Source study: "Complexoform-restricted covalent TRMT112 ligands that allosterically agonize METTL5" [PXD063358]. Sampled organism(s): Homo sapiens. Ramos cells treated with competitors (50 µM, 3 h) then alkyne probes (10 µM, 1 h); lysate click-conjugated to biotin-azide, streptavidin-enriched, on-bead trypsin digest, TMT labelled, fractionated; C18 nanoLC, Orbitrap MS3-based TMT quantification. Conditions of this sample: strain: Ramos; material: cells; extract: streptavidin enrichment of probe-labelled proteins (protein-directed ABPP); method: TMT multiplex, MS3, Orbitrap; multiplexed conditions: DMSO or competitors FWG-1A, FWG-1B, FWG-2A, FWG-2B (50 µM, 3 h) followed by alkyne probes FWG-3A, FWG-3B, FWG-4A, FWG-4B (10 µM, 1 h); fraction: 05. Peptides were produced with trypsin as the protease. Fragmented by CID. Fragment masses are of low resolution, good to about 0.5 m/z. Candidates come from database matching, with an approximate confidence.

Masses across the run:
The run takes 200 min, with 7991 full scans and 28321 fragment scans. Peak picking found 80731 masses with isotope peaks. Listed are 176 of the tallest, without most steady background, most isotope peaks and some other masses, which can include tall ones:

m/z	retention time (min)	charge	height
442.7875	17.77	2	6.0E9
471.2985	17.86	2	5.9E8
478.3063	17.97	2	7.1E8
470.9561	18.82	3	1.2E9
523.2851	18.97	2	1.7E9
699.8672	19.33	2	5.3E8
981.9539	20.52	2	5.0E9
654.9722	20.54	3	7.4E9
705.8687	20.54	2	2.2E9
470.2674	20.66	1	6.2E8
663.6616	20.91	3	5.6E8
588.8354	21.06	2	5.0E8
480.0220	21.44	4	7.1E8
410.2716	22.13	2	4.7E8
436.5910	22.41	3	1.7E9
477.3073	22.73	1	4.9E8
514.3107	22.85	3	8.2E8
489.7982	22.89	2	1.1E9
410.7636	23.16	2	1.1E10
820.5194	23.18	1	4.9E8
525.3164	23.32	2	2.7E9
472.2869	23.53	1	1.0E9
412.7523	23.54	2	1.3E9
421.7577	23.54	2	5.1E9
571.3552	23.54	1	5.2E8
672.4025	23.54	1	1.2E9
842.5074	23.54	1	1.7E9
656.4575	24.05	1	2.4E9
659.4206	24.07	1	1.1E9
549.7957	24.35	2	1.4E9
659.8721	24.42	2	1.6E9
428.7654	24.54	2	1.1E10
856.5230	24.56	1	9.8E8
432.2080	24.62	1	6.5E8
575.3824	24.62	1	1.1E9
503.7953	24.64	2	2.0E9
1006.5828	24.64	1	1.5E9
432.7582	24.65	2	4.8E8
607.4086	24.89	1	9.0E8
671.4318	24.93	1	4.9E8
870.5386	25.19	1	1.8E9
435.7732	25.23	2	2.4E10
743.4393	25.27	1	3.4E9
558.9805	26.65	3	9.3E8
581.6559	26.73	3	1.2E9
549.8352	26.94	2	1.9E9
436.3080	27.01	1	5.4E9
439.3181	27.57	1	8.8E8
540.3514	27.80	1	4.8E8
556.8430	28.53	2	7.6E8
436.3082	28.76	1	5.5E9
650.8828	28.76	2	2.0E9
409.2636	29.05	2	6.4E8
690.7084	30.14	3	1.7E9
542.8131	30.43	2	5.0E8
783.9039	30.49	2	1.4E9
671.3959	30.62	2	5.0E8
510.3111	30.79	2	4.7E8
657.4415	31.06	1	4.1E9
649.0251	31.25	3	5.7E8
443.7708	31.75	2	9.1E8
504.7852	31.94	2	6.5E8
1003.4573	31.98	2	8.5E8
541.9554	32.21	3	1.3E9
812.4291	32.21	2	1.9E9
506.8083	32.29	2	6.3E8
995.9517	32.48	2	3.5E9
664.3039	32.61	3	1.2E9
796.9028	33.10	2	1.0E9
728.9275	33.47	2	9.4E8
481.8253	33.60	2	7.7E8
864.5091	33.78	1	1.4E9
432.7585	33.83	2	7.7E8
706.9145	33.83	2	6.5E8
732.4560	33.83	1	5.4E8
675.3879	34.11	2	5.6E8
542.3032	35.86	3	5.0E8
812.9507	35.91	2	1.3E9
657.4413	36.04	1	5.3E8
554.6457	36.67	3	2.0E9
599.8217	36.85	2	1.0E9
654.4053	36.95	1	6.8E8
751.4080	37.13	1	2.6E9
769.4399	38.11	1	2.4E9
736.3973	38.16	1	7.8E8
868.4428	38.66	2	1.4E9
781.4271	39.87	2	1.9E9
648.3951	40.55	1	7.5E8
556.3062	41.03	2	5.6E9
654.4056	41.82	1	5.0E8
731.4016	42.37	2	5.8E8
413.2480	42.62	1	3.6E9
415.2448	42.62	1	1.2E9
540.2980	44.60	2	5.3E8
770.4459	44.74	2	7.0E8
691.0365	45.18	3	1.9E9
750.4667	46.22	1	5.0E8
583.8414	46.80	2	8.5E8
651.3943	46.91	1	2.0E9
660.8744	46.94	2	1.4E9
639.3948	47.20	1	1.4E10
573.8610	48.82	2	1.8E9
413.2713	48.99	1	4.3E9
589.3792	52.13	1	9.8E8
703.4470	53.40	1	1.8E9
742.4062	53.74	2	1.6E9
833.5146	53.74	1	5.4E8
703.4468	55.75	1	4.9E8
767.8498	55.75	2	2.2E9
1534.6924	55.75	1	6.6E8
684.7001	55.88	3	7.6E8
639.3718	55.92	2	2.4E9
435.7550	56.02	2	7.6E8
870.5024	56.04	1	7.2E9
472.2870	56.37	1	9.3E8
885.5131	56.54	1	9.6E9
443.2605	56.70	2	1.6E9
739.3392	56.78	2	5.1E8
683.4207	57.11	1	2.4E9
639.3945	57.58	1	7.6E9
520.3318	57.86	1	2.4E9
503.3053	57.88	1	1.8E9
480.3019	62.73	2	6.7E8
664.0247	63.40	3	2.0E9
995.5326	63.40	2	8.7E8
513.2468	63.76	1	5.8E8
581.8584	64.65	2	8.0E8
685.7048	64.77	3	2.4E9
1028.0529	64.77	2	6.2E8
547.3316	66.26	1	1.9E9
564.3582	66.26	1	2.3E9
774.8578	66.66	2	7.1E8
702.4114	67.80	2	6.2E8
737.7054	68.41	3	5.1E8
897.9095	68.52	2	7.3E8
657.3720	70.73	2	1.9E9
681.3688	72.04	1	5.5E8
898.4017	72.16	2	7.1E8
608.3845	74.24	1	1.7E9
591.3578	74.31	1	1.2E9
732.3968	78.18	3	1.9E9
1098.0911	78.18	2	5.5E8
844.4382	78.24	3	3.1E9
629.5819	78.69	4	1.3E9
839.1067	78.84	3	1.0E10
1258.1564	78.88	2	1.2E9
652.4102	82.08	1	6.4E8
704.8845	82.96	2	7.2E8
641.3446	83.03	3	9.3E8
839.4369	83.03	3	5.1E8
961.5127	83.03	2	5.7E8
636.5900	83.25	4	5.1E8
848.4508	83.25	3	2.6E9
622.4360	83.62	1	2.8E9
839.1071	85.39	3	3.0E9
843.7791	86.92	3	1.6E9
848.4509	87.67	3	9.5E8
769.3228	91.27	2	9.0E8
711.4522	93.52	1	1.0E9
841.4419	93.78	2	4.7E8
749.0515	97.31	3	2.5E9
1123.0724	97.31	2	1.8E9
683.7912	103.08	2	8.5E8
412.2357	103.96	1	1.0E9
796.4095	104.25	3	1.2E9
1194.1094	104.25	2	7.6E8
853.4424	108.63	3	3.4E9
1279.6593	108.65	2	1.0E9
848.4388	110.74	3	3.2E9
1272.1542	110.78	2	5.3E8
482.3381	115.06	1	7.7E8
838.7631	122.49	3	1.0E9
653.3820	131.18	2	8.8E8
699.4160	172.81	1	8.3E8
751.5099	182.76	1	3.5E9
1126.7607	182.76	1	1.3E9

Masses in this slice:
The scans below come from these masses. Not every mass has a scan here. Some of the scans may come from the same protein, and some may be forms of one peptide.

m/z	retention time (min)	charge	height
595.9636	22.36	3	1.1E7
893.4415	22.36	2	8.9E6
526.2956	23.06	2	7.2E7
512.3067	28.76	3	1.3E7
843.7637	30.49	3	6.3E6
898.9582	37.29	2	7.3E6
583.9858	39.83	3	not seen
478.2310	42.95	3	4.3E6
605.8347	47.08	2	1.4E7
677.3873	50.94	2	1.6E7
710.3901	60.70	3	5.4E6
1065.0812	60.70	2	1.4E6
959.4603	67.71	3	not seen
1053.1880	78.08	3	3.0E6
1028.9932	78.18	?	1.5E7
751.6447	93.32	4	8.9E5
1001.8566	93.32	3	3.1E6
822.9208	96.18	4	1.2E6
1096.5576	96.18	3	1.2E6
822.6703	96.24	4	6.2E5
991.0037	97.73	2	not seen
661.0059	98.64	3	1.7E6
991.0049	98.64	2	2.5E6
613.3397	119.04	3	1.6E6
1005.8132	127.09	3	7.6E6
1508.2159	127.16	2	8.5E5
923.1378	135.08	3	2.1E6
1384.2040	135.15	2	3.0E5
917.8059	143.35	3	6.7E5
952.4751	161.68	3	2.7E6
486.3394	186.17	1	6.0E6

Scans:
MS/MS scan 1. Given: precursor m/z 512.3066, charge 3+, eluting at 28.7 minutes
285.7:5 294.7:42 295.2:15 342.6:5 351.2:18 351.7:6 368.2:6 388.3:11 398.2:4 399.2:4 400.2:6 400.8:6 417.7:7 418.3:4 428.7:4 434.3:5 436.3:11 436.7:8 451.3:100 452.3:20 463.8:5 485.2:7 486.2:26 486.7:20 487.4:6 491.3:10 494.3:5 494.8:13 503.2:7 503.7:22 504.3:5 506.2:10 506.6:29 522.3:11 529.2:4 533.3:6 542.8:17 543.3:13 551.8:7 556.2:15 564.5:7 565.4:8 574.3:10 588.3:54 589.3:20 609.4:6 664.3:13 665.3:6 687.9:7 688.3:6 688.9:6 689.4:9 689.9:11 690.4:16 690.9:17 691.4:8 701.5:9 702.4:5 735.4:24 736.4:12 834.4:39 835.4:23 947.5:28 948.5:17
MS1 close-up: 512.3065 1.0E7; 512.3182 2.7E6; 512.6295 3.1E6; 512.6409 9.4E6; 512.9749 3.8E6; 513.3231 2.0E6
Peak annotations:
451.3: y1 +K[TMTpro]
588.3: y2 +H
294.7: y2²⁺
701.5: y3 +I
351.2: y3²⁺
400.8: y4²⁺ +V
436.3: y5²⁺ +A
664.3: b3 +[TMTpro]-ETE
735.4: b4 +A
834.4: b5 +V
417.7: b5²⁺
947.5: b6 +I
542.8: b7²⁺ +H
506.6: precursor-H2O³⁺
452.3: y1 isotope
589.3: y2 isotope
665.3: b3 isotope
702.4: y3 isotope
736.4: b4 isotope
835.4: b5 isotope
948.5: b6 isotope
Rank 1: [TMTpro]-ETEAVIHK[TMTpro]
Chance of being right: 99%
Protein: Dynein axonemal assembly factor 5 (DNAAF5, Q86Y56)

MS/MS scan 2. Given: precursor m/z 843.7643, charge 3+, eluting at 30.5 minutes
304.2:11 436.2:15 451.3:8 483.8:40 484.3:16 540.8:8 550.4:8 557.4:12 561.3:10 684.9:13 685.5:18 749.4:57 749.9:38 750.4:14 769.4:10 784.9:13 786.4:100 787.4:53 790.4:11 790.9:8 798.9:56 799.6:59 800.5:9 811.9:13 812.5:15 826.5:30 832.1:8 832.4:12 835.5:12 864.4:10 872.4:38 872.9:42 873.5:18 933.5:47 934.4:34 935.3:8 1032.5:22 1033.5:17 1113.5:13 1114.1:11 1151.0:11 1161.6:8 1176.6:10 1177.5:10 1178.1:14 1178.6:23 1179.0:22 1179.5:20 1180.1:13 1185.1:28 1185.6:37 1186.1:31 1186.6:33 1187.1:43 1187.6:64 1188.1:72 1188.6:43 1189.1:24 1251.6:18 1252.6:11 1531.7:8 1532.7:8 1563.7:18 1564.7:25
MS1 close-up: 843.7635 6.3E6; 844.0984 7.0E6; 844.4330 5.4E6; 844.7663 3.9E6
Peak annotations:
304.2: y2 +ER
561.3: y5 +GAE
786.4: y7 +PQ
933.5: y8 +F
1032.5: y9 +V
1161.6: y10 +E
1563.7: y14
483.8: b3²⁺ +[TMTpro]-NK[TMTpro]D
540.8: b4²⁺ +N
684.9: b7²⁺ +SSN
749.4: b8²⁺ +E
798.9: b9²⁺ +V
872.9: b10²⁺ +F
1113.5: b15²⁺
1178.6: b16²⁺ +E
769.4: y7-NH3
787.4: y7 isotope
934.4: y8 isotope
1033.5: y9 isotope
Rank 1: [TMTpro]-NK[TMTpro]DNSSNEVFPQGAEER
Chance of being right: 99%
Protein: Vezatin (VEZT, Q9HBM0)

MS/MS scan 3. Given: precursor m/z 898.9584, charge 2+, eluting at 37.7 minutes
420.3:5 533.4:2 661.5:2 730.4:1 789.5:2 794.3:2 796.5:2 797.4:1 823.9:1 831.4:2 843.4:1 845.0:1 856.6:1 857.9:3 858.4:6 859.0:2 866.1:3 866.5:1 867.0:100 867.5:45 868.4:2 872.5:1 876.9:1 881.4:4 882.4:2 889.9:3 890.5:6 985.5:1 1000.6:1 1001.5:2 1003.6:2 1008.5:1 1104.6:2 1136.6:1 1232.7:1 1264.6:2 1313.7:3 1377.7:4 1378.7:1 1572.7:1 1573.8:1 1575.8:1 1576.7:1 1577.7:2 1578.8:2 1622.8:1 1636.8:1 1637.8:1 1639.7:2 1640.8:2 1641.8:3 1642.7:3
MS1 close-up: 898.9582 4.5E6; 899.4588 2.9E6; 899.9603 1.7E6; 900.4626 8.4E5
Peak annotations:
1377.7: y11
420.3: b1 +[TMTpro]-D
533.4: b2 +I
661.5: b3 +Q
789.5: b4 +Q
1003.6: b6 +TL
1104.6: b7 +T
1232.7: b8 +Q
889.9: precursor-H2O²⁺
1378.7: y11 isotope
Rank 1: [TMTpro]-DIQQTLTQNM[Oxidation]ER
Chance of being right: 90%
Protein: Exportin-5 (XPO5, Q9HAV4)

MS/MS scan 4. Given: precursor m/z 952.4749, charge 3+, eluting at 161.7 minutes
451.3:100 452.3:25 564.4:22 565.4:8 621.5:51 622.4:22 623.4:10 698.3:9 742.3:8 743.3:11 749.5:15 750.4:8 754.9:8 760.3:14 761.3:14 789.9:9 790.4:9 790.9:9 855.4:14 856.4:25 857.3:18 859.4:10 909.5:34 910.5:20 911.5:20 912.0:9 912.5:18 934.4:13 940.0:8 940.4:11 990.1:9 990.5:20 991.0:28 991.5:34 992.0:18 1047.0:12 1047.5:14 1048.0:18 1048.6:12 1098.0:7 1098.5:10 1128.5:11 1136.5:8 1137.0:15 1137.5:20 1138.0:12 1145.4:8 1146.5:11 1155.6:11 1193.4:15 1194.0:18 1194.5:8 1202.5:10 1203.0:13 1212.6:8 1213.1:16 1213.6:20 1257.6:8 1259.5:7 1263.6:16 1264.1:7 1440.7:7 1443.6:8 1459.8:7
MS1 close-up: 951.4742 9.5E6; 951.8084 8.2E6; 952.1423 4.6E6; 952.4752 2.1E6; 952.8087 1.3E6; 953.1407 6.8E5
Peak annotations: nothing assigned
Rank 1: no reliable match

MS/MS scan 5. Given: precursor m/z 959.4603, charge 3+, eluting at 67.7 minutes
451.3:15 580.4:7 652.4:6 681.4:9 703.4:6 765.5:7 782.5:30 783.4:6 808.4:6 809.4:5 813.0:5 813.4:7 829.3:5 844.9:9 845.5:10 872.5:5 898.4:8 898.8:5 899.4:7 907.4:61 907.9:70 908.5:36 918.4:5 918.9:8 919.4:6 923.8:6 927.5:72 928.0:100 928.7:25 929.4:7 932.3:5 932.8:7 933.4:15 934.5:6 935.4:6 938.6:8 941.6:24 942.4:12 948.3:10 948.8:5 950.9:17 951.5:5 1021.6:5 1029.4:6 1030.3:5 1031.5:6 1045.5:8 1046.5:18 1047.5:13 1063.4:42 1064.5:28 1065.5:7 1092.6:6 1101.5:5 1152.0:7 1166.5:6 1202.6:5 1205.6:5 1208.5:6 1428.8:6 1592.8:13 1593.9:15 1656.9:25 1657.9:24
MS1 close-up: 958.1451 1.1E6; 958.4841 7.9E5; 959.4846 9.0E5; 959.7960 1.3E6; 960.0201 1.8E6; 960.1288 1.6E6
Peak annotations:
451.3: y1 +K[TMTpro]
580.4: y2 +E
681.4: y3 +T
782.5: y4 +T
907.9: y14²⁺
1063.4: b9
898.4: y14-H2O²⁺
932.3: b8-H2O
933.4: b8-NH3
1045.5: b9-H2O
1046.5: b9-NH3
783.4: y4 isotope
934.5: b8-NH3 isotope
1047.5: b9-NH3 isotope
1064.5: b9 isotope
Rank 1: NAEFLTC[Carbamidomethyl]NIPTSNASNNM[Oxidation]VTTEK[TMTpro]
Chance of being right: 90%
Protein: Double-stranded RNA-specific adenosine deaminase (ADAR, P55265)

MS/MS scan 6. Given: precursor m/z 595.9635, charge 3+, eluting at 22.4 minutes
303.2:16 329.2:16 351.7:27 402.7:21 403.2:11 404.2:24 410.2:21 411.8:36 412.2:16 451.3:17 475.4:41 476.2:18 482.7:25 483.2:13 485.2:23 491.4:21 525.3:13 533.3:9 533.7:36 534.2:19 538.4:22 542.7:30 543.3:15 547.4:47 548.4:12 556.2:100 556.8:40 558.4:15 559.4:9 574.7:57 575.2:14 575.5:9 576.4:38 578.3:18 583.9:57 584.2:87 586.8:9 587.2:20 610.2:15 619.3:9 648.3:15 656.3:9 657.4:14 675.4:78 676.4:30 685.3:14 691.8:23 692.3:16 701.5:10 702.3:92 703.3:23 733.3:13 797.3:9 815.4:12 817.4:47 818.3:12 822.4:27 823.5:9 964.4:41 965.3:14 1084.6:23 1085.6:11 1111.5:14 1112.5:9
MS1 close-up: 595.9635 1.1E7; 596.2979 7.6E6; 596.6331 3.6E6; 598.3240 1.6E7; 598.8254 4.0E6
Peak annotations:
303.2: y2 +QR
404.2: y3 +T
491.4: y4 +S
702.3: y6 +PN
351.7: y6²⁺
817.4: y7 +D
964.4: y8 +M[Oxidation]
482.7: y8²⁺
1111.5: y9 +M[Oxidation]
556.2: y9²⁺
656.3: y11²⁺ +TV
475.4: b2 +[TMTpro]-AV
576.4: b3 +T
675.4: b4 +V
822.4: b5 +M[Oxidation]
485.2: b6²⁺ +M[Oxidation]
1084.6: b7 +D
542.7: b7²⁺
648.3: b9²⁺ +PN
691.8: b10²⁺ +S
685.3: y6-NH3
657.4: b4-H2O
533.7: b7-H2O²⁺
733.3: b11-H2O²⁺
797.3: b12-H2O²⁺
476.2: b2 isotope
676.4: b4 isotope
703.3: y6 isotope
818.3: y7 isotope
823.5: b5 isotope
965.3: y8 isotope
1085.6: b7 isotope
1112.5: y9 isotope
Rank 1: [TMTpro]-AVTVM[Oxidation]M[Oxidation]DPNSTQR
Chance of being right: 99%
Protein: Exportin-5 (XPO5, Q9HAV4)

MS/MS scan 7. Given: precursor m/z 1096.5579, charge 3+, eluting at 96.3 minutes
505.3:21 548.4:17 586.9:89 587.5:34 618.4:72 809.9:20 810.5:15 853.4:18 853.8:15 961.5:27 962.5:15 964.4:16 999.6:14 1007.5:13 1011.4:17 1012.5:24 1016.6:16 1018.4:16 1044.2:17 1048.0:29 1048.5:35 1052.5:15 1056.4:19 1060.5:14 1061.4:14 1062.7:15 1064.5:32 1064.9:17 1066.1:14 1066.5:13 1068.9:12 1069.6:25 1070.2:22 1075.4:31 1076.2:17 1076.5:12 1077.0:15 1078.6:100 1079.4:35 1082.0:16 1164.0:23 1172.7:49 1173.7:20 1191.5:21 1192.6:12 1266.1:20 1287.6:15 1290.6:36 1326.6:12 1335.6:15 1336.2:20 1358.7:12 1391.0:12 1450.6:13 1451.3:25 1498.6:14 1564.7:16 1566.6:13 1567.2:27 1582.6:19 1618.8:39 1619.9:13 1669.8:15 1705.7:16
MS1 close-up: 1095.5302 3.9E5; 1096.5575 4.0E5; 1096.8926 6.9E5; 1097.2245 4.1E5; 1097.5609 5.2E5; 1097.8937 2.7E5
Peak annotations:
548.4: y2 +PK[TMTpro]
1172.7: y7
586.9: y7²⁺
1358.7: y9 +AD
1618.8: y11 +PY
809.9: y11²⁺
1705.7: y12 +S
853.4: y12²⁺
999.6: y14²⁺ +YE
1164.0: y17²⁺ +TEV
1335.6: y20²⁺ +PMD
505.3: b2 +[TMTpro]-EA
618.4: b3 +L
961.5: b6 +PMD
1062.7: b7 +T
1191.5: b8 +E
1290.6: b9 +V
1582.6: b11 +YE
1669.8: b12 +S
1287.6: y19²⁺ or y8
962.5: b6 isotope
1173.7: y7 isotope
1192.6: b8 isotope
1619.9: y11 isotope
Rank 1: [TMTpro]-EALPMDTEVYESPYADPEEIRPK[TMTpro]
Chance of being right: 99%
Protein: Tyrosine-protein kinase SYK (SYK, P43405)

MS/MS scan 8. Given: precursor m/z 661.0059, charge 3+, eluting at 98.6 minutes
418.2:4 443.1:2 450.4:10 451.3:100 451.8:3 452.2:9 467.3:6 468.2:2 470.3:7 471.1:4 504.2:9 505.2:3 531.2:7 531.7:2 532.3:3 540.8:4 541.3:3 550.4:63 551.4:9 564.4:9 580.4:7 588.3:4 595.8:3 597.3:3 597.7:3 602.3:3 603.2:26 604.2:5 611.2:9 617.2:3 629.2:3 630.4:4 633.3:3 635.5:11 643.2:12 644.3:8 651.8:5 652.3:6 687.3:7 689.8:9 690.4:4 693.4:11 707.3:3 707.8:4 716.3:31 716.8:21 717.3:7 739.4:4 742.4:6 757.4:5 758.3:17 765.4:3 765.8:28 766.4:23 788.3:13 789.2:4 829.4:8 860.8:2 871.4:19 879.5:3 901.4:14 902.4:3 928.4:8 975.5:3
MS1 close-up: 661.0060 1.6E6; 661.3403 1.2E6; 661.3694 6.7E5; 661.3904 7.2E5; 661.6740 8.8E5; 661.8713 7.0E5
Peak annotations:
451.3: y1 +K[TMTpro]
550.4: y2 +V
597.3: y7²⁺
689.8: y9²⁺ +NA
739.4: y10²⁺ +V
504.2: b4
603.2: b5 +V
788.3: b7 +NA
901.4: b8 +L
716.3: b12²⁺
765.8: b13²⁺ +V
505.2: b4 isotope
551.4: y2 isotope
604.2: b5 isotope
789.2: b7 isotope
902.4: b8 isotope
Rank 1: [Acetyl]-AM[Oxidation]DQVNALC[Carbamidomethyl]EQLVK[TMTpro]
Chance of being right: 99%
Protein: Exportin-5 (XPO5, Q9HAV4)

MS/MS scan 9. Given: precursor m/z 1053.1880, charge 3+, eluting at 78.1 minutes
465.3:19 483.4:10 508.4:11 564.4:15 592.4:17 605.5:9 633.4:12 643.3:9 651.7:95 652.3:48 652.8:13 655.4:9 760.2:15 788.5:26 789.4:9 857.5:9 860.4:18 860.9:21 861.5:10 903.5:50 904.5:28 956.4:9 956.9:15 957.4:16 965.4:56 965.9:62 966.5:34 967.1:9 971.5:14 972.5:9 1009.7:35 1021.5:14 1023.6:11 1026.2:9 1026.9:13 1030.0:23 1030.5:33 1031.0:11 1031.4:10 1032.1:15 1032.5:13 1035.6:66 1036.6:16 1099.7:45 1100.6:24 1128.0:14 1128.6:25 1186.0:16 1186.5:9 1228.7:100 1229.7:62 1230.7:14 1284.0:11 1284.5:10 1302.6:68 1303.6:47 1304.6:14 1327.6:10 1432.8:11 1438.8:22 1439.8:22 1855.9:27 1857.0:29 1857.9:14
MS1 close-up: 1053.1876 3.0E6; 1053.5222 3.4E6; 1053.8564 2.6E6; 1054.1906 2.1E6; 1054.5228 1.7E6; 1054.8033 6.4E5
Peak annotations:
508.4: y2 +GK[TMTpro]
655.4: y3 +M[Oxidation]
857.5: y5 +SD
971.5: y6 +N
1302.6: y9 +PSM[Oxidation]
860.4: y13²⁺
965.4: y15²⁺ +PI
1030.5: y16²⁺ +E
1128.0: y18²⁺ +PV
1284.0: y21²⁺ +PVD
592.4: b3 +[TMTpro]-SLS
788.5: b5 +PV
903.5: b6 +D
1099.7: b8 +PV
1228.7: b9 +E
1438.8: b11 +PI
1855.9: b15
1284.5: y9-H2O
564.4: a3
789.4: b5 isotope
904.5: b6 isotope
972.5: y6 isotope
1100.6: b8 isotope
1229.7: b9 isotope
1303.6: y9 isotope
1439.8: b11 isotope
1857.0: b15 isotope
Rank 1: [TMTpro]-SLSPVDPVEPISNSEPSM[Oxidation]NSDM[Oxidation]GK[TMTpro]
Chance of being right: 99%
Protein: Vezatin (VEZT, Q9HBM0)

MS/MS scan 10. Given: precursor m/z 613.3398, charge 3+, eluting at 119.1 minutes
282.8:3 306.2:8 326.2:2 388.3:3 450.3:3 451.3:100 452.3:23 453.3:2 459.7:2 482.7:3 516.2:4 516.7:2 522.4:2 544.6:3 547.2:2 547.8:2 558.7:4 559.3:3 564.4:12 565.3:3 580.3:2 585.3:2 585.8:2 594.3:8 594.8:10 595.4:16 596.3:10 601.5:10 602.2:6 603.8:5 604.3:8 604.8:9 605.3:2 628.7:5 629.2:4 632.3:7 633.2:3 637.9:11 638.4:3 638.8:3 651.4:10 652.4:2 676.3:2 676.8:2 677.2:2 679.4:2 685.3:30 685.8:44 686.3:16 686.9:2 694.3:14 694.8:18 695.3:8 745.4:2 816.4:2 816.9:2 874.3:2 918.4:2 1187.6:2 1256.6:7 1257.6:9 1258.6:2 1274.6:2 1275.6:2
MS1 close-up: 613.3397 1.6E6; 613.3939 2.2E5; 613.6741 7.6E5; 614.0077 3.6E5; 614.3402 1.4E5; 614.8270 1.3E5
Peak annotations:
451.3: y1 +K[TMTpro]
564.4: y2 +I
282.8: y2²⁺
651.4: y3 +S
326.2: y3²⁺
482.7: y6²⁺ +ELA
603.8: y8²⁺ +LE
632.3: b6
745.4: b7 +L
874.3: b8 +E
558.7: b10²⁺ +EL
1187.6: b11 +A
594.3: b11²⁺
1274.6: b12 +S
637.9: b12²⁺
694.3: b13²⁺ +I
516.2: b5-NH3
1256.6: b12-H2O
1257.6: b12-NH3
685.8: b13-H2O²⁺
452.3: y1 isotope
565.3: y2 isotope
633.2: b6 isotope
652.4: y3 isotope
1258.6: b12-NH3 isotope
Rank 1: STDQTVLEELASIK[TMTpro]
Chance of being right: 80%
Lower-ranked matches: none of these, 20%
Protein: Ran-binding protein 9 (RANBP9, Q96S59), if the peptide is right

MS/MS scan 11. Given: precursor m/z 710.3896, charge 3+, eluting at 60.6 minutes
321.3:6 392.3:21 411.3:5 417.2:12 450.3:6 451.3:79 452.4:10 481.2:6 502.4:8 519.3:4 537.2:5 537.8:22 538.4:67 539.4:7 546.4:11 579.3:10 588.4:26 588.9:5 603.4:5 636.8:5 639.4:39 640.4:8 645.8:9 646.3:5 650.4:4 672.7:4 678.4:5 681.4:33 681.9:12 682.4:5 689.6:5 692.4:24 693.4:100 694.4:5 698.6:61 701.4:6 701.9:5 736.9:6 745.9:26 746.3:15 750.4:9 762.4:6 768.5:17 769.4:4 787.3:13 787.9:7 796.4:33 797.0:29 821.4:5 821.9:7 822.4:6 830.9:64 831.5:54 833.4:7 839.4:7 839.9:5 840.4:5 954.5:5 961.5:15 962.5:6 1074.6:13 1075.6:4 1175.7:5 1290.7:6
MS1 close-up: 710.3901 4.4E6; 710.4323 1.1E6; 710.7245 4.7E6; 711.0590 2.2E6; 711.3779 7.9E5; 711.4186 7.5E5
Peak annotations:
451.3: y1 +K[TMTpro]
538.4: y2 +S
639.4: y3 +T
768.5: y4 +E
839.4: y5 +A
954.5: y6 +D
546.4: b3 +[TMTpro]-AGI
762.4: b5 +SE
833.4: b6 +A
961.5: b7 +Q
481.2: b7²⁺
1074.6: b8 +L
537.8: b8²⁺
1175.7: b9 +T
588.4: b9²⁺
1290.7: b10 +D
645.8: b10²⁺
681.4: b11²⁺ +A
745.9: b12²⁺ +E
796.4: b13²⁺ +T
750.4: y4-H2O
821.4: y5-H2O
519.3: y7-H2O²⁺
579.3: b9-H2O²⁺
636.8: b10-H2O²⁺
736.9: b12-H2O²⁺
787.3: b13-H2O²⁺
830.9: b14-H2O²⁺
452.4: y1 isotope
539.4: y2 isotope
640.4: y3 isotope
769.4: y4 isotope
962.5: b7 isotope
1075.6: b8 isotope
Rank 1: [TMTpro]-AGISEAQLTDAETSK[TMTpro]
Chance of being right: 99%
Protein: Actin nucleation-promoting factor WAS (WAS, P42768)

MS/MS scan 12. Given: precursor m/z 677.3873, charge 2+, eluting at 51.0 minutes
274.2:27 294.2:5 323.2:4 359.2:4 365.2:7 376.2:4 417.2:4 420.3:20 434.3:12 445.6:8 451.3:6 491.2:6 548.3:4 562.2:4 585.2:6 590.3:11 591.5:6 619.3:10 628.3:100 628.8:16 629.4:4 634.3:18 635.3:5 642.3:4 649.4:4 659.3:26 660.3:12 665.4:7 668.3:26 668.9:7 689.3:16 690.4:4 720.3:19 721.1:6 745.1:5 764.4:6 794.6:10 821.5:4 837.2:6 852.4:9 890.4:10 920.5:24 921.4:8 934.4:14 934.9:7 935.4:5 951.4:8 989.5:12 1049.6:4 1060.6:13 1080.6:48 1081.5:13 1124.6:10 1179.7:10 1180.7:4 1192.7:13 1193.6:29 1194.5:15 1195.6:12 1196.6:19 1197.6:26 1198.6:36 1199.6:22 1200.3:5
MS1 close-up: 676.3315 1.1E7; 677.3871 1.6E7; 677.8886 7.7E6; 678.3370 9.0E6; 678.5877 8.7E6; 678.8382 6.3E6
Peak annotations:
274.2: y2 +VR
665.4: y5 +YVE
764.4: y6 +V
920.5: y8 +GV
434.3: b1 +[TMTpro]-E
491.2: b2 +G
590.3: b3 +V
689.3: b4 +V
852.4: b5 +Y
951.4: b6 +V
1080.6: b7 +E
1179.7: b8 +V
668.3: precursor-H2O²⁺
591.5: b3 isotope
690.4: b4 isotope
921.4: y8 isotope
1081.5: b7 isotope
1180.7: b8 isotope
Rank 1: [TMTpro]-EGVVYVEVR
Chance of being right: 99%
Protein: Adenosine deaminase (ADA, P00813)

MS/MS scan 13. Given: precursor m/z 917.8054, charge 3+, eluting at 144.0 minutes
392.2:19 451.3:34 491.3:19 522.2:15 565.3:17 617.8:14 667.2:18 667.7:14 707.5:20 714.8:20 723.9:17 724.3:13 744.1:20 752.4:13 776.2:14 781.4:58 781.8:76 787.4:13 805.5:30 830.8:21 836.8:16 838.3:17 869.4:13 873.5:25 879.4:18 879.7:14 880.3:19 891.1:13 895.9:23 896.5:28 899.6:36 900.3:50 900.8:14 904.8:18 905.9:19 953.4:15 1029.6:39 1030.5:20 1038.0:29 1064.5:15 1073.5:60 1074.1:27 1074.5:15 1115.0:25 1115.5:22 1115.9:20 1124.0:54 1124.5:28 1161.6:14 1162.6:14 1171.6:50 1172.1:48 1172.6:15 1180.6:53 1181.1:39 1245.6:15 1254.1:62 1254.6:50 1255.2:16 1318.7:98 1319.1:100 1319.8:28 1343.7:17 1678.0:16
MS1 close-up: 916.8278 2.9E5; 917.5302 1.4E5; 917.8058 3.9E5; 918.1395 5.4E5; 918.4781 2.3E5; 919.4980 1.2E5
Peak annotations:
392.2: y3 +FEP
617.8: b8²⁺
667.7: b9²⁺ +V
723.9: b10²⁺ +L
781.8: b11²⁺ +D
838.3: b12²⁺ +N
895.9: b13²⁺ +D
953.4: b15²⁺ +GG
1038.0: b17²⁺ +GL
1073.5: b18²⁺ +A
1124.0: b19²⁺ +T
1180.6: b20²⁺ +I
1254.1: b21²⁺ +F
1319.1: b22²⁺ +E
1115.0: b19-H2O²⁺
1171.6: b20-H2O²⁺
Rank 1: TK[TMTpro]PMLETEVLDNDGGGLATIFEP
Chance of being right: 99%
Protein: Exportin-5 (XPO5, Q9HAV4)

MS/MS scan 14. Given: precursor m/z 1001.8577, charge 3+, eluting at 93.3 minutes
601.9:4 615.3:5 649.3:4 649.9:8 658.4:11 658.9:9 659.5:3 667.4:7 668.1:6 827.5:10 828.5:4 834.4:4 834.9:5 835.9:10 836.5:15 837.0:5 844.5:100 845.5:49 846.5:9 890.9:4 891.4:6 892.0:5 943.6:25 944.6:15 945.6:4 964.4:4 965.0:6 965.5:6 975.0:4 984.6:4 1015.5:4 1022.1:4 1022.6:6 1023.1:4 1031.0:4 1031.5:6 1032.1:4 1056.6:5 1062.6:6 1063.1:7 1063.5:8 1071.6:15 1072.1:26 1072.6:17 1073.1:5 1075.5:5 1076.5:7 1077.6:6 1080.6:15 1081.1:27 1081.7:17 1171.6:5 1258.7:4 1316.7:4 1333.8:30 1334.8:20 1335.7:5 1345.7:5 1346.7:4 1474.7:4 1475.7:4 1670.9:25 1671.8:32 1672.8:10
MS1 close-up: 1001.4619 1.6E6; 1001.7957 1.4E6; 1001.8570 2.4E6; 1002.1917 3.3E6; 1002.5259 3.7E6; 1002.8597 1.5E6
Peak annotations:
844.5: y7
943.6: y8 +V
1056.6: y9 +I
1171.6: y10 +D
1258.7: y11 +S
1345.7: y12 +S
1474.7: y13 +E
1670.9: y15 +PV
835.9: y15²⁺
1062.6: b7
1333.8: b10 +GTI
667.4: b10²⁺
1031.0: b17²⁺
1080.6: b18²⁺ +V
1316.7: b10-NH3
1071.6: b18-H2O²⁺
845.5: y7 isotope
944.6: y8 isotope
1334.8: b10 isotope
1346.7: y12 isotope
1475.7: y13 isotope
Rank 1: TK[TMTpro]VENGEGTIPVESSDIVPTWDGIR
Chance of being right: 90%
Protein: Double-stranded RNA-specific adenosine deaminase (ADAR, P55265)

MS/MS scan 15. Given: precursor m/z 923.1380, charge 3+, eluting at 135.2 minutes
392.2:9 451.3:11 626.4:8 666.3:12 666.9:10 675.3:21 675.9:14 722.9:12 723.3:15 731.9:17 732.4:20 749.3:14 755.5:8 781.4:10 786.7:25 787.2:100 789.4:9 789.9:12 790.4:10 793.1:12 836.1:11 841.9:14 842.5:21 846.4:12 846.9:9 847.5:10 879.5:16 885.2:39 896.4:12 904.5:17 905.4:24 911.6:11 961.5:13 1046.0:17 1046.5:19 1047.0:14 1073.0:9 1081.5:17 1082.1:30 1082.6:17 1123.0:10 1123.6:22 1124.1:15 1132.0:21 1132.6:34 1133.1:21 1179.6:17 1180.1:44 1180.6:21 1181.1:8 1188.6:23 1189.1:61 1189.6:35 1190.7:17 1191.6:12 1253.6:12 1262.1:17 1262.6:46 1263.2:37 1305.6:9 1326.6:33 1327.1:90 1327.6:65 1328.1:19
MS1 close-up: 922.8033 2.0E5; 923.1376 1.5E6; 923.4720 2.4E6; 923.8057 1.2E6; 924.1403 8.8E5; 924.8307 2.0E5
Relative to scan 13, the neutral mass is about 16.00 Da heavier. The peaks in common include that scan's y3. Moved by the same mass, divided by the ion's charge: that scan's b9²⁺ to 675.3, b10²⁺ to 731.9, b11²⁺ to 789.9, b12²⁺ to 846.4, b20²⁺ to 1189.1.
Peak annotations:
392.2: y3 +FEP
790.4: y7
904.5: y9 +GG
961.5: y10 +G
1305.6: y13 +DND
675.3: b9²⁺
731.9: b10²⁺ +L
789.9: b11²⁺ +D
846.4: b12²⁺ +N
1046.5: b17²⁺
1082.1: b18²⁺ +A
1132.6: b19²⁺ +T
1189.1: b20²⁺ +I
1262.6: b21²⁺ +F
1327.1: b22²⁺ +E
Rank 1: TK[TMTpro]PM[Oxidation]LETEVLDNDGGGLATIFEP
Chance of being right: 99%
Protein: Exportin-5 (XPO5, Q9HAV4)

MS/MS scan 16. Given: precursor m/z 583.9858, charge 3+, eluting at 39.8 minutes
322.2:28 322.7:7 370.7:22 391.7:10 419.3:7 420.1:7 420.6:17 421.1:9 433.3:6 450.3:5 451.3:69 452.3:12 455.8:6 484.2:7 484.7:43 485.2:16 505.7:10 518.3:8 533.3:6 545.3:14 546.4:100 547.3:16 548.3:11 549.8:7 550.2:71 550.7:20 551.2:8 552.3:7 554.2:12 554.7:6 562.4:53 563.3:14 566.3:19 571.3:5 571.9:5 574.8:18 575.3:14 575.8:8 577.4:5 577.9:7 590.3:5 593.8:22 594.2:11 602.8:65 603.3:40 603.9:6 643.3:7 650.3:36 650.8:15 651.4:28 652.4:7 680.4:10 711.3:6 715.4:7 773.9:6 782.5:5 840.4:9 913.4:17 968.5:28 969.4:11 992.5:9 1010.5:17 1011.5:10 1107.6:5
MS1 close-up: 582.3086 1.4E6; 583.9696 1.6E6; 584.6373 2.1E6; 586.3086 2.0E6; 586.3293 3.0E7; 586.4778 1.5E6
Peak annotations:
715.4: y6
913.4: y8 +PT
1010.5: y9 +P
505.7: y9²⁺
1107.6: y10 +P
554.2: y10²⁺
603.3: y11²⁺ +P
546.4: b2 +[TMTpro]-QL
643.3: b3 +P
545.3: y10-H2O²⁺
650.3: b10-H2O²⁺ or y12-H2O²⁺
1011.5: y9 isotope
Rank 1: [TMTpro]-QLPPPPTPANEER
Chance of being right: 99%
Protein: Actin nucleation-promoting factor WAS (WAS, P42768)

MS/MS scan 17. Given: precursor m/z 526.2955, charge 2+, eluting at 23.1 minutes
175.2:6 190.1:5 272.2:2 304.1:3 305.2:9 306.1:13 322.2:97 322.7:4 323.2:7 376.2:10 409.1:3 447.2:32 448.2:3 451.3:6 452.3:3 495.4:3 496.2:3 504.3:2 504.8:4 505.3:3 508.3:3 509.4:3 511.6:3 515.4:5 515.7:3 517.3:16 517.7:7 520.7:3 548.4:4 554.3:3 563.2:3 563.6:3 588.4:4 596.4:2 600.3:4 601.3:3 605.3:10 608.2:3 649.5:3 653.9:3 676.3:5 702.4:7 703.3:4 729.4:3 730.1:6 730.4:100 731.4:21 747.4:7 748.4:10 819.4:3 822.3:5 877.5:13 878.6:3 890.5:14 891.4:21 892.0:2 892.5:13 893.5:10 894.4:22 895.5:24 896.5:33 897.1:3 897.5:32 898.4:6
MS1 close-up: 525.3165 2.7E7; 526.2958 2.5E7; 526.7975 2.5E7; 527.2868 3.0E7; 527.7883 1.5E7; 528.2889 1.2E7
Peak annotations:
175.2: y1 +R
322.2: y2 +F
451.3: y3 +E
508.3: y4 +G
605.3: y5 +P
676.3: y6 +A
376.2: b1 +[TMTpro]-A
447.2: b2 +A
730.4: b5 +PGE
877.5: b6 +F
305.2: y2-NH3
702.4: a5
517.3: precursor-H2O²⁺
448.2: b2 isotope
731.4: b5 isotope
878.6: b6 isotope
Rank 1: [TMTpro]-AAPGEFR
Chance of being right: 99%
Protein: Double-stranded RNA-specific adenosine deaminase (ADAR, P55265)

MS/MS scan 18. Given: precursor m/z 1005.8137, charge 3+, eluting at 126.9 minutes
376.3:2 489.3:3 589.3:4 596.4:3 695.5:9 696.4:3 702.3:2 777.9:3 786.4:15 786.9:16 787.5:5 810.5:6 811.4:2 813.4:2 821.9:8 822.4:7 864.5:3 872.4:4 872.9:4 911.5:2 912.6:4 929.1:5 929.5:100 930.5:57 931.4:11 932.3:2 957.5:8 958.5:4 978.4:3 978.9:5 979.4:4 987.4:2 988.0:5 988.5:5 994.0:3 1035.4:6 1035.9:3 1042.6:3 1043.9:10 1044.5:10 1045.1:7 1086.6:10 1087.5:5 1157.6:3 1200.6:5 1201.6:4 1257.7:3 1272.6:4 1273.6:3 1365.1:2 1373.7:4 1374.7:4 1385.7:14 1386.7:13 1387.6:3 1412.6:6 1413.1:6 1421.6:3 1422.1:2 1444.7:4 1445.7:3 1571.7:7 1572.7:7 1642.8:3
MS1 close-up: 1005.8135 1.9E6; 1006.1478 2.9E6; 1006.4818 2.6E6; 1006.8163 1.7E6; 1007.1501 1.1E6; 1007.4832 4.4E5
Peak annotations:
489.3: y4
929.5: y8
1042.6: y9 +I
1157.6: y10 +D
1272.6: y11 +D
1373.7: y12 +T
1444.7: y13 +A
376.3: b1 +[TMTpro]-A
596.4: b3 +GY
695.5: b4 +V
810.5: b5 +D
957.5: b6 +F
1086.6: b7 +E
1200.6: b8 +N
1257.7: b9 +G
1385.7: b10 +Q
1571.7: b11 +W
786.4: b11²⁺
1642.8: b12 +A
821.9: b12²⁺
872.4: b13²⁺ +T
987.4: b15²⁺ +DD
1044.5: b16²⁺ +I
911.5: y8-H2O
912.6: y8-NH3
978.4: b15-H2O²⁺
696.4: b4 isotope
811.4: b5 isotope
930.5: y8 isotope
958.5: b6 isotope
1087.5: b7 isotope
1273.6: y11 isotope
1374.7: y12 isotope
1386.7: b10 isotope
1445.7: y13 isotope
1572.7: b11 isotope
Rank 1: [TMTpro]-AGYVDFENGQWATDDIPDDLNSIR
Chance of being right: 99%
Protein: Double-stranded RNA-specific adenosine deaminase (ADAR, P55265)

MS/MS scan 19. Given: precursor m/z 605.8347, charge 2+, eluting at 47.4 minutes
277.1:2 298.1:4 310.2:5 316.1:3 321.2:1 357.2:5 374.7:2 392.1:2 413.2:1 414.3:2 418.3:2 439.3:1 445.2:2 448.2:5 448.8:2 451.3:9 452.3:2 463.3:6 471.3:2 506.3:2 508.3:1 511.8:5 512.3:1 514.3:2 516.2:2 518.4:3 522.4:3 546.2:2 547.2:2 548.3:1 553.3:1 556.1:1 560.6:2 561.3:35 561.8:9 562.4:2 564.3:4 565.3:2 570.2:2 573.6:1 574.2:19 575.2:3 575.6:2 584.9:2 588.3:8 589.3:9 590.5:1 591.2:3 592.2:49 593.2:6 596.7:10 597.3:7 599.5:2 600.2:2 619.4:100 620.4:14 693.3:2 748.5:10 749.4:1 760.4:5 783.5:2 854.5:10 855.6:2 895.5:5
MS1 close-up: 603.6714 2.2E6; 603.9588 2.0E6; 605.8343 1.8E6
Peak annotations:
451.3: y1 +K[TMTpro]
522.4: y2 +A
619.4: y3 +P
748.5: y4 +E
895.5: y5 +F
448.2: y5²⁺
316.1: b3 +DSI
463.3: b4 +F
592.2: b5 +E
760.4: b7 +PA
298.1: b3-H2O
574.2: b5-H2O
564.3: a5
596.7: precursor-H2O²⁺
452.3: y1 isotope
575.2: b5-H2O isotope
593.2: b5 isotope
620.4: y3 isotope
749.4: y4 isotope
Rank 1: DSIFEPAK[TMTpro]
Chance of being right: 99%
Protein: Double-stranded RNA-specific adenosine deaminase (ADAR, P55265)

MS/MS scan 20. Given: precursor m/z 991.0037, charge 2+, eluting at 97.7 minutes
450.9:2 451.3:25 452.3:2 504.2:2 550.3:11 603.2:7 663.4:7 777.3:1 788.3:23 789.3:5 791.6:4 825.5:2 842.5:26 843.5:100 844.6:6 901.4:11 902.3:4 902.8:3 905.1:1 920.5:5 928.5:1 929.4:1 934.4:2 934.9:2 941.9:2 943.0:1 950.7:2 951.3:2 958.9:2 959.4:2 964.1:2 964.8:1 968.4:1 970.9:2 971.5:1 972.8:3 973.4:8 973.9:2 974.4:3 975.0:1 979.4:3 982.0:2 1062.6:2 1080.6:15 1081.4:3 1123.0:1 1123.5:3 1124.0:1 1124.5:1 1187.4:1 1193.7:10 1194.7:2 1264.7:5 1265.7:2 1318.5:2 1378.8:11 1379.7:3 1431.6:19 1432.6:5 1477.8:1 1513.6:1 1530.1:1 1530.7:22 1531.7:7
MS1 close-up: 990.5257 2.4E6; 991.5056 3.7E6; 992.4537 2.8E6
The same neutral mass as scan 8, in a different charge state. Shared peaks include scan 8's b4, b5, b7, b8, y1 and y2.
Peak annotations:
451.3: y1 +K[TMTpro]
550.3: y2 +V
663.4: y3 +L
791.6: y4 +Q
920.5: y5 +E
1080.6: y6 +C[Carbamidomethyl]
1193.7: y7 +L
1264.7: y8 +A
1378.8: y9 +N
934.4: y13²⁺
504.2: b4
603.2: b5 +V
788.3: b7 +NA
901.4: b8 +L
1318.5: b11 +C[Carbamidomethyl]EQ
1431.6: b12 +L
1530.7: b13 +V
1062.6: y6-H2O
982.0: precursor-H2O²⁺
452.3: y1 isotope
789.3: b7 isotope
902.3: b8 isotope
1194.7: y7 isotope
1265.7: y8 isotope
1379.7: y9 isotope
1432.6: b12 isotope
1531.7: b13 isotope
Rank 1: [Acetyl]-AM[Oxidation]DQVNALC[Carbamidomethyl]EQLVK[TMTpro]
Chance of being right: 99%
Protein: Exportin-5 (XPO5, Q9HAV4)

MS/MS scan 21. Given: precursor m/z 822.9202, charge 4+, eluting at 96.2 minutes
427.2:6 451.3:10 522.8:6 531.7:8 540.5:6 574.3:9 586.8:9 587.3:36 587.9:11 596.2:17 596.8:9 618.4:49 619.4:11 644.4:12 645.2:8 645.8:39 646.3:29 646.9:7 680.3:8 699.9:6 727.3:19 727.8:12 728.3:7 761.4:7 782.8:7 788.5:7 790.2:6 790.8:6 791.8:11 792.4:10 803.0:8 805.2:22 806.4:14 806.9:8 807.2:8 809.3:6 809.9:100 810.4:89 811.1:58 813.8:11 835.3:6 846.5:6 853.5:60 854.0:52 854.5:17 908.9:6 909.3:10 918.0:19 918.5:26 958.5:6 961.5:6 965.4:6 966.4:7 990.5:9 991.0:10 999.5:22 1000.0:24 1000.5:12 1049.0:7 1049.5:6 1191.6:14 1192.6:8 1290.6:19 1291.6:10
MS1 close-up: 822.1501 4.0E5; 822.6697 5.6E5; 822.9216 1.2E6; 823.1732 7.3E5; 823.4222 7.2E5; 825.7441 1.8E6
Peak annotations:
451.3: y1 +K[TMTpro]
586.8: y7²⁺
644.4: y8²⁺ +D
809.9: y11²⁺ +PYA
540.5: y11³⁺
853.5: y12²⁺ +S
918.0: y13²⁺ +E
1000.0: y14²⁺ +Y
1049.0: y15²⁺ +V
699.9: y15³⁺
618.4: b3 +[TMTpro]-EAL
846.5: b5 +PM
961.5: b6 +D
1191.6: b8 +TE
1290.6: b9 +V
645.8: b9²⁺
791.8: b11²⁺ +YE
835.3: b12²⁺ +S
965.4: b14²⁺ +PY
990.5: y14-H2O²⁺
619.4: b3 isotope
1192.6: b8 isotope
1291.6: b9 isotope
Rank 1: [TMTpro]-EALPMDTEVYESPYADPEEIRPK[TMTpro] picked at isotope +1
Chance of being right: 99%
Protein: Tyrosine-protein kinase SYK (SYK, P43405)

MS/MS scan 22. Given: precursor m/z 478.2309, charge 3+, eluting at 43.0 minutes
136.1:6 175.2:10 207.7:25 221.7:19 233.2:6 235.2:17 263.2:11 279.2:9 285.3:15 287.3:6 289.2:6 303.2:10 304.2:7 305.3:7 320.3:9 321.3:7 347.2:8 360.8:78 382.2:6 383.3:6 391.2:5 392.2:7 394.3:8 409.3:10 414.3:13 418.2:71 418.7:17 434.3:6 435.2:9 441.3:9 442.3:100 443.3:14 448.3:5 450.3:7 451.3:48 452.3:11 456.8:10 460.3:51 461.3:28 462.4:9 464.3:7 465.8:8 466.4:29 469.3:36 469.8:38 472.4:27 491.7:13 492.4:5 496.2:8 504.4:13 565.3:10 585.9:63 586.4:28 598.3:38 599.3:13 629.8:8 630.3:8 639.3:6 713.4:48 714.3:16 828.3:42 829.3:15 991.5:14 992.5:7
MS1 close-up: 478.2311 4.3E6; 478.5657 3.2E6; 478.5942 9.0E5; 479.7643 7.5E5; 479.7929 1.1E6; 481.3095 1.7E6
Peak annotations:
175.2: y1 +R
451.3: y3 +FE
598.3: y4 +F
713.4: y5 +D
828.3: y6 +D
991.5: y7 +Y
496.2: y7²⁺
442.3: b1 +[TMTpro]-H
221.7: b1²⁺
303.2: b2²⁺ +Y
360.8: b3²⁺ +D
418.2: b4²⁺ +D
491.7: b5²⁺ +F
565.3: b6²⁺ +F
629.8: b7²⁺ +E
287.3: y2-NH3
434.3: y3-NH3
409.3: b4-H2O²⁺
414.3: a1
472.4: precursor-H2O³⁺
136.1: Y immonium
443.3: b1 isotope
452.3: y3 isotope
599.3: y4 isotope
714.3: y5 isotope
829.3: y6 isotope
992.5: y7 isotope
Rank 1: [TMTpro]-HYDDFFER
Chance of being right: 99%
Protein: Bromodomain adjacent to zinc finger domain protein 1A (BAZ1A, Q9NRL2)

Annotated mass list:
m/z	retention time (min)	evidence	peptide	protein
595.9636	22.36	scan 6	[TMTpro]-AVTVM[Oxidation]M[Oxidation]DPNSTQR	XPO5
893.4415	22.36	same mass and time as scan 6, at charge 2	[TMTpro]-AVTVM[Oxidation]M[Oxidation]DPNSTQR	XPO5
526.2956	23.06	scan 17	[TMTpro]-AAPGEFR	ADAR
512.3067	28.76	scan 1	[TMTpro]-ETEAVIHK[TMTpro]	DNAAF5
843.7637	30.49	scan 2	[TMTpro]-NK[TMTpro]DNSSNEVFPQGAEER	VEZT
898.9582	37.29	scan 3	[TMTpro]-DIQQTLTQNM[Oxidation]ER	XPO5
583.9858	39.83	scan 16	[TMTpro]-QLPPPPTPANEER	WAS
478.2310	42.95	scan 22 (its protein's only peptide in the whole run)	[TMTpro]-HYDDFFER	BAZ1A (rests on one peptide)
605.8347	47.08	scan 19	DSIFEPAK[TMTpro]	ADAR
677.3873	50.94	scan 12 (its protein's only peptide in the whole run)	[TMTpro]-EGVVYVEVR	ADA (rests on one peptide)
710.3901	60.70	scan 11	[TMTpro]-AGISEAQLTDAETSK[TMTpro]	WAS
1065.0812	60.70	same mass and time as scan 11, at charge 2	[TMTpro]-AGISEAQLTDAETSK[TMTpro]	WAS
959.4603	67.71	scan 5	NAEFLTC[Carbamidomethyl]NIPTSNASNNM[Oxidation]VTTEK[TMTpro]	ADAR
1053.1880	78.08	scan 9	[TMTpro]-SLSPVDPVEPISNSEPSM[Oxidation]NSDM[Oxidation]GK[TMTpro]	VEZT
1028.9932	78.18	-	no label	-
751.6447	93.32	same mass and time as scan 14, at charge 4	TK[TMTpro]VENGEGTIPVESSDIVPTWDGIR	ADAR
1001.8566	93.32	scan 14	TK[TMTpro]VENGEGTIPVESSDIVPTWDGIR	ADAR
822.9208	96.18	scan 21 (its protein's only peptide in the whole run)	[TMTpro]-EALPMDTEVYESPYADPEEIRPK[TMTpro] picked at isotope +1	SYK (rests on one peptide)
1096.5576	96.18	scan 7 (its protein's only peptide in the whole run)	[TMTpro]-EALPMDTEVYESPYADPEEIRPK[TMTpro]	SYK (rests on one peptide)
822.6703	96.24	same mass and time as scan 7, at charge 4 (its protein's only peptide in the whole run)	[TMTpro]-EALPMDTEVYESPYADPEEIRPK[TMTpro]	SYK (rests on one peptide)
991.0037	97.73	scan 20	[Acetyl]-AM[Oxidation]DQVNALC[Carbamidomethyl]EQLVK[TMTpro]	XPO5
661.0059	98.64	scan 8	[Acetyl]-AM[Oxidation]DQVNALC[Carbamidomethyl]EQLVK[TMTpro]	XPO5
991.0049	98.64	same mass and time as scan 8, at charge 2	[Acetyl]-AM[Oxidation]DQVNALC[Carbamidomethyl]EQLVK[TMTpro]	XPO5
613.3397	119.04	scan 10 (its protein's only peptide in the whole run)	STDQTVLEELASIK[TMTpro] (uncertain)	RANBP9, if the peptide is right (rests on one peptide)
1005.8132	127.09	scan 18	[TMTpro]-AGYVDFENGQWATDDIPDDLNSIR	ADAR
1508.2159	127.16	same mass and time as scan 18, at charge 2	[TMTpro]-AGYVDFENGQWATDDIPDDLNSIR	ADAR
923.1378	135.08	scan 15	TK[TMTpro]PM[Oxidation]LETEVLDNDGGGLATIFEP	XPO5
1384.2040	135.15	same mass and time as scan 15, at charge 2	TK[TMTpro]PM[Oxidation]LETEVLDNDGGGLATIFEP	XPO5
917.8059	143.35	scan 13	TK[TMTpro]PMLETEVLDNDGGGLATIFEP	XPO5
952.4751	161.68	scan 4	no label	-
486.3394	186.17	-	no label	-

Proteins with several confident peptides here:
- Scans 2 and 9: 2 peptides of Vezatin (VEZT, Q9HBM0). These scans cover residues 615-638 and 673-689 of its 779 residues.
- Scans 3, 6, 8, 13, 15 and 20: 4 peptides of Exportin-5 (XPO5, Q9HAV4). These scans cover residues 2-28, 177-188 and 1182-1204 of its 1204 residues.
- Scans 5, 14, 17, 18 and 19: 5 peptides of Double-stranded RNA-specific adenosine deaminase (ADAR, P55265). These scans cover residues 386-408, 444-474, 937-944 and 1002-1026 of its 1226 residues.
- Scans 11 and 16: 2 peptides of Actin nucleation-promoting factor WAS (WAS, P42768). These scans cover residues 158-170 and 274-288 of its 502 residues.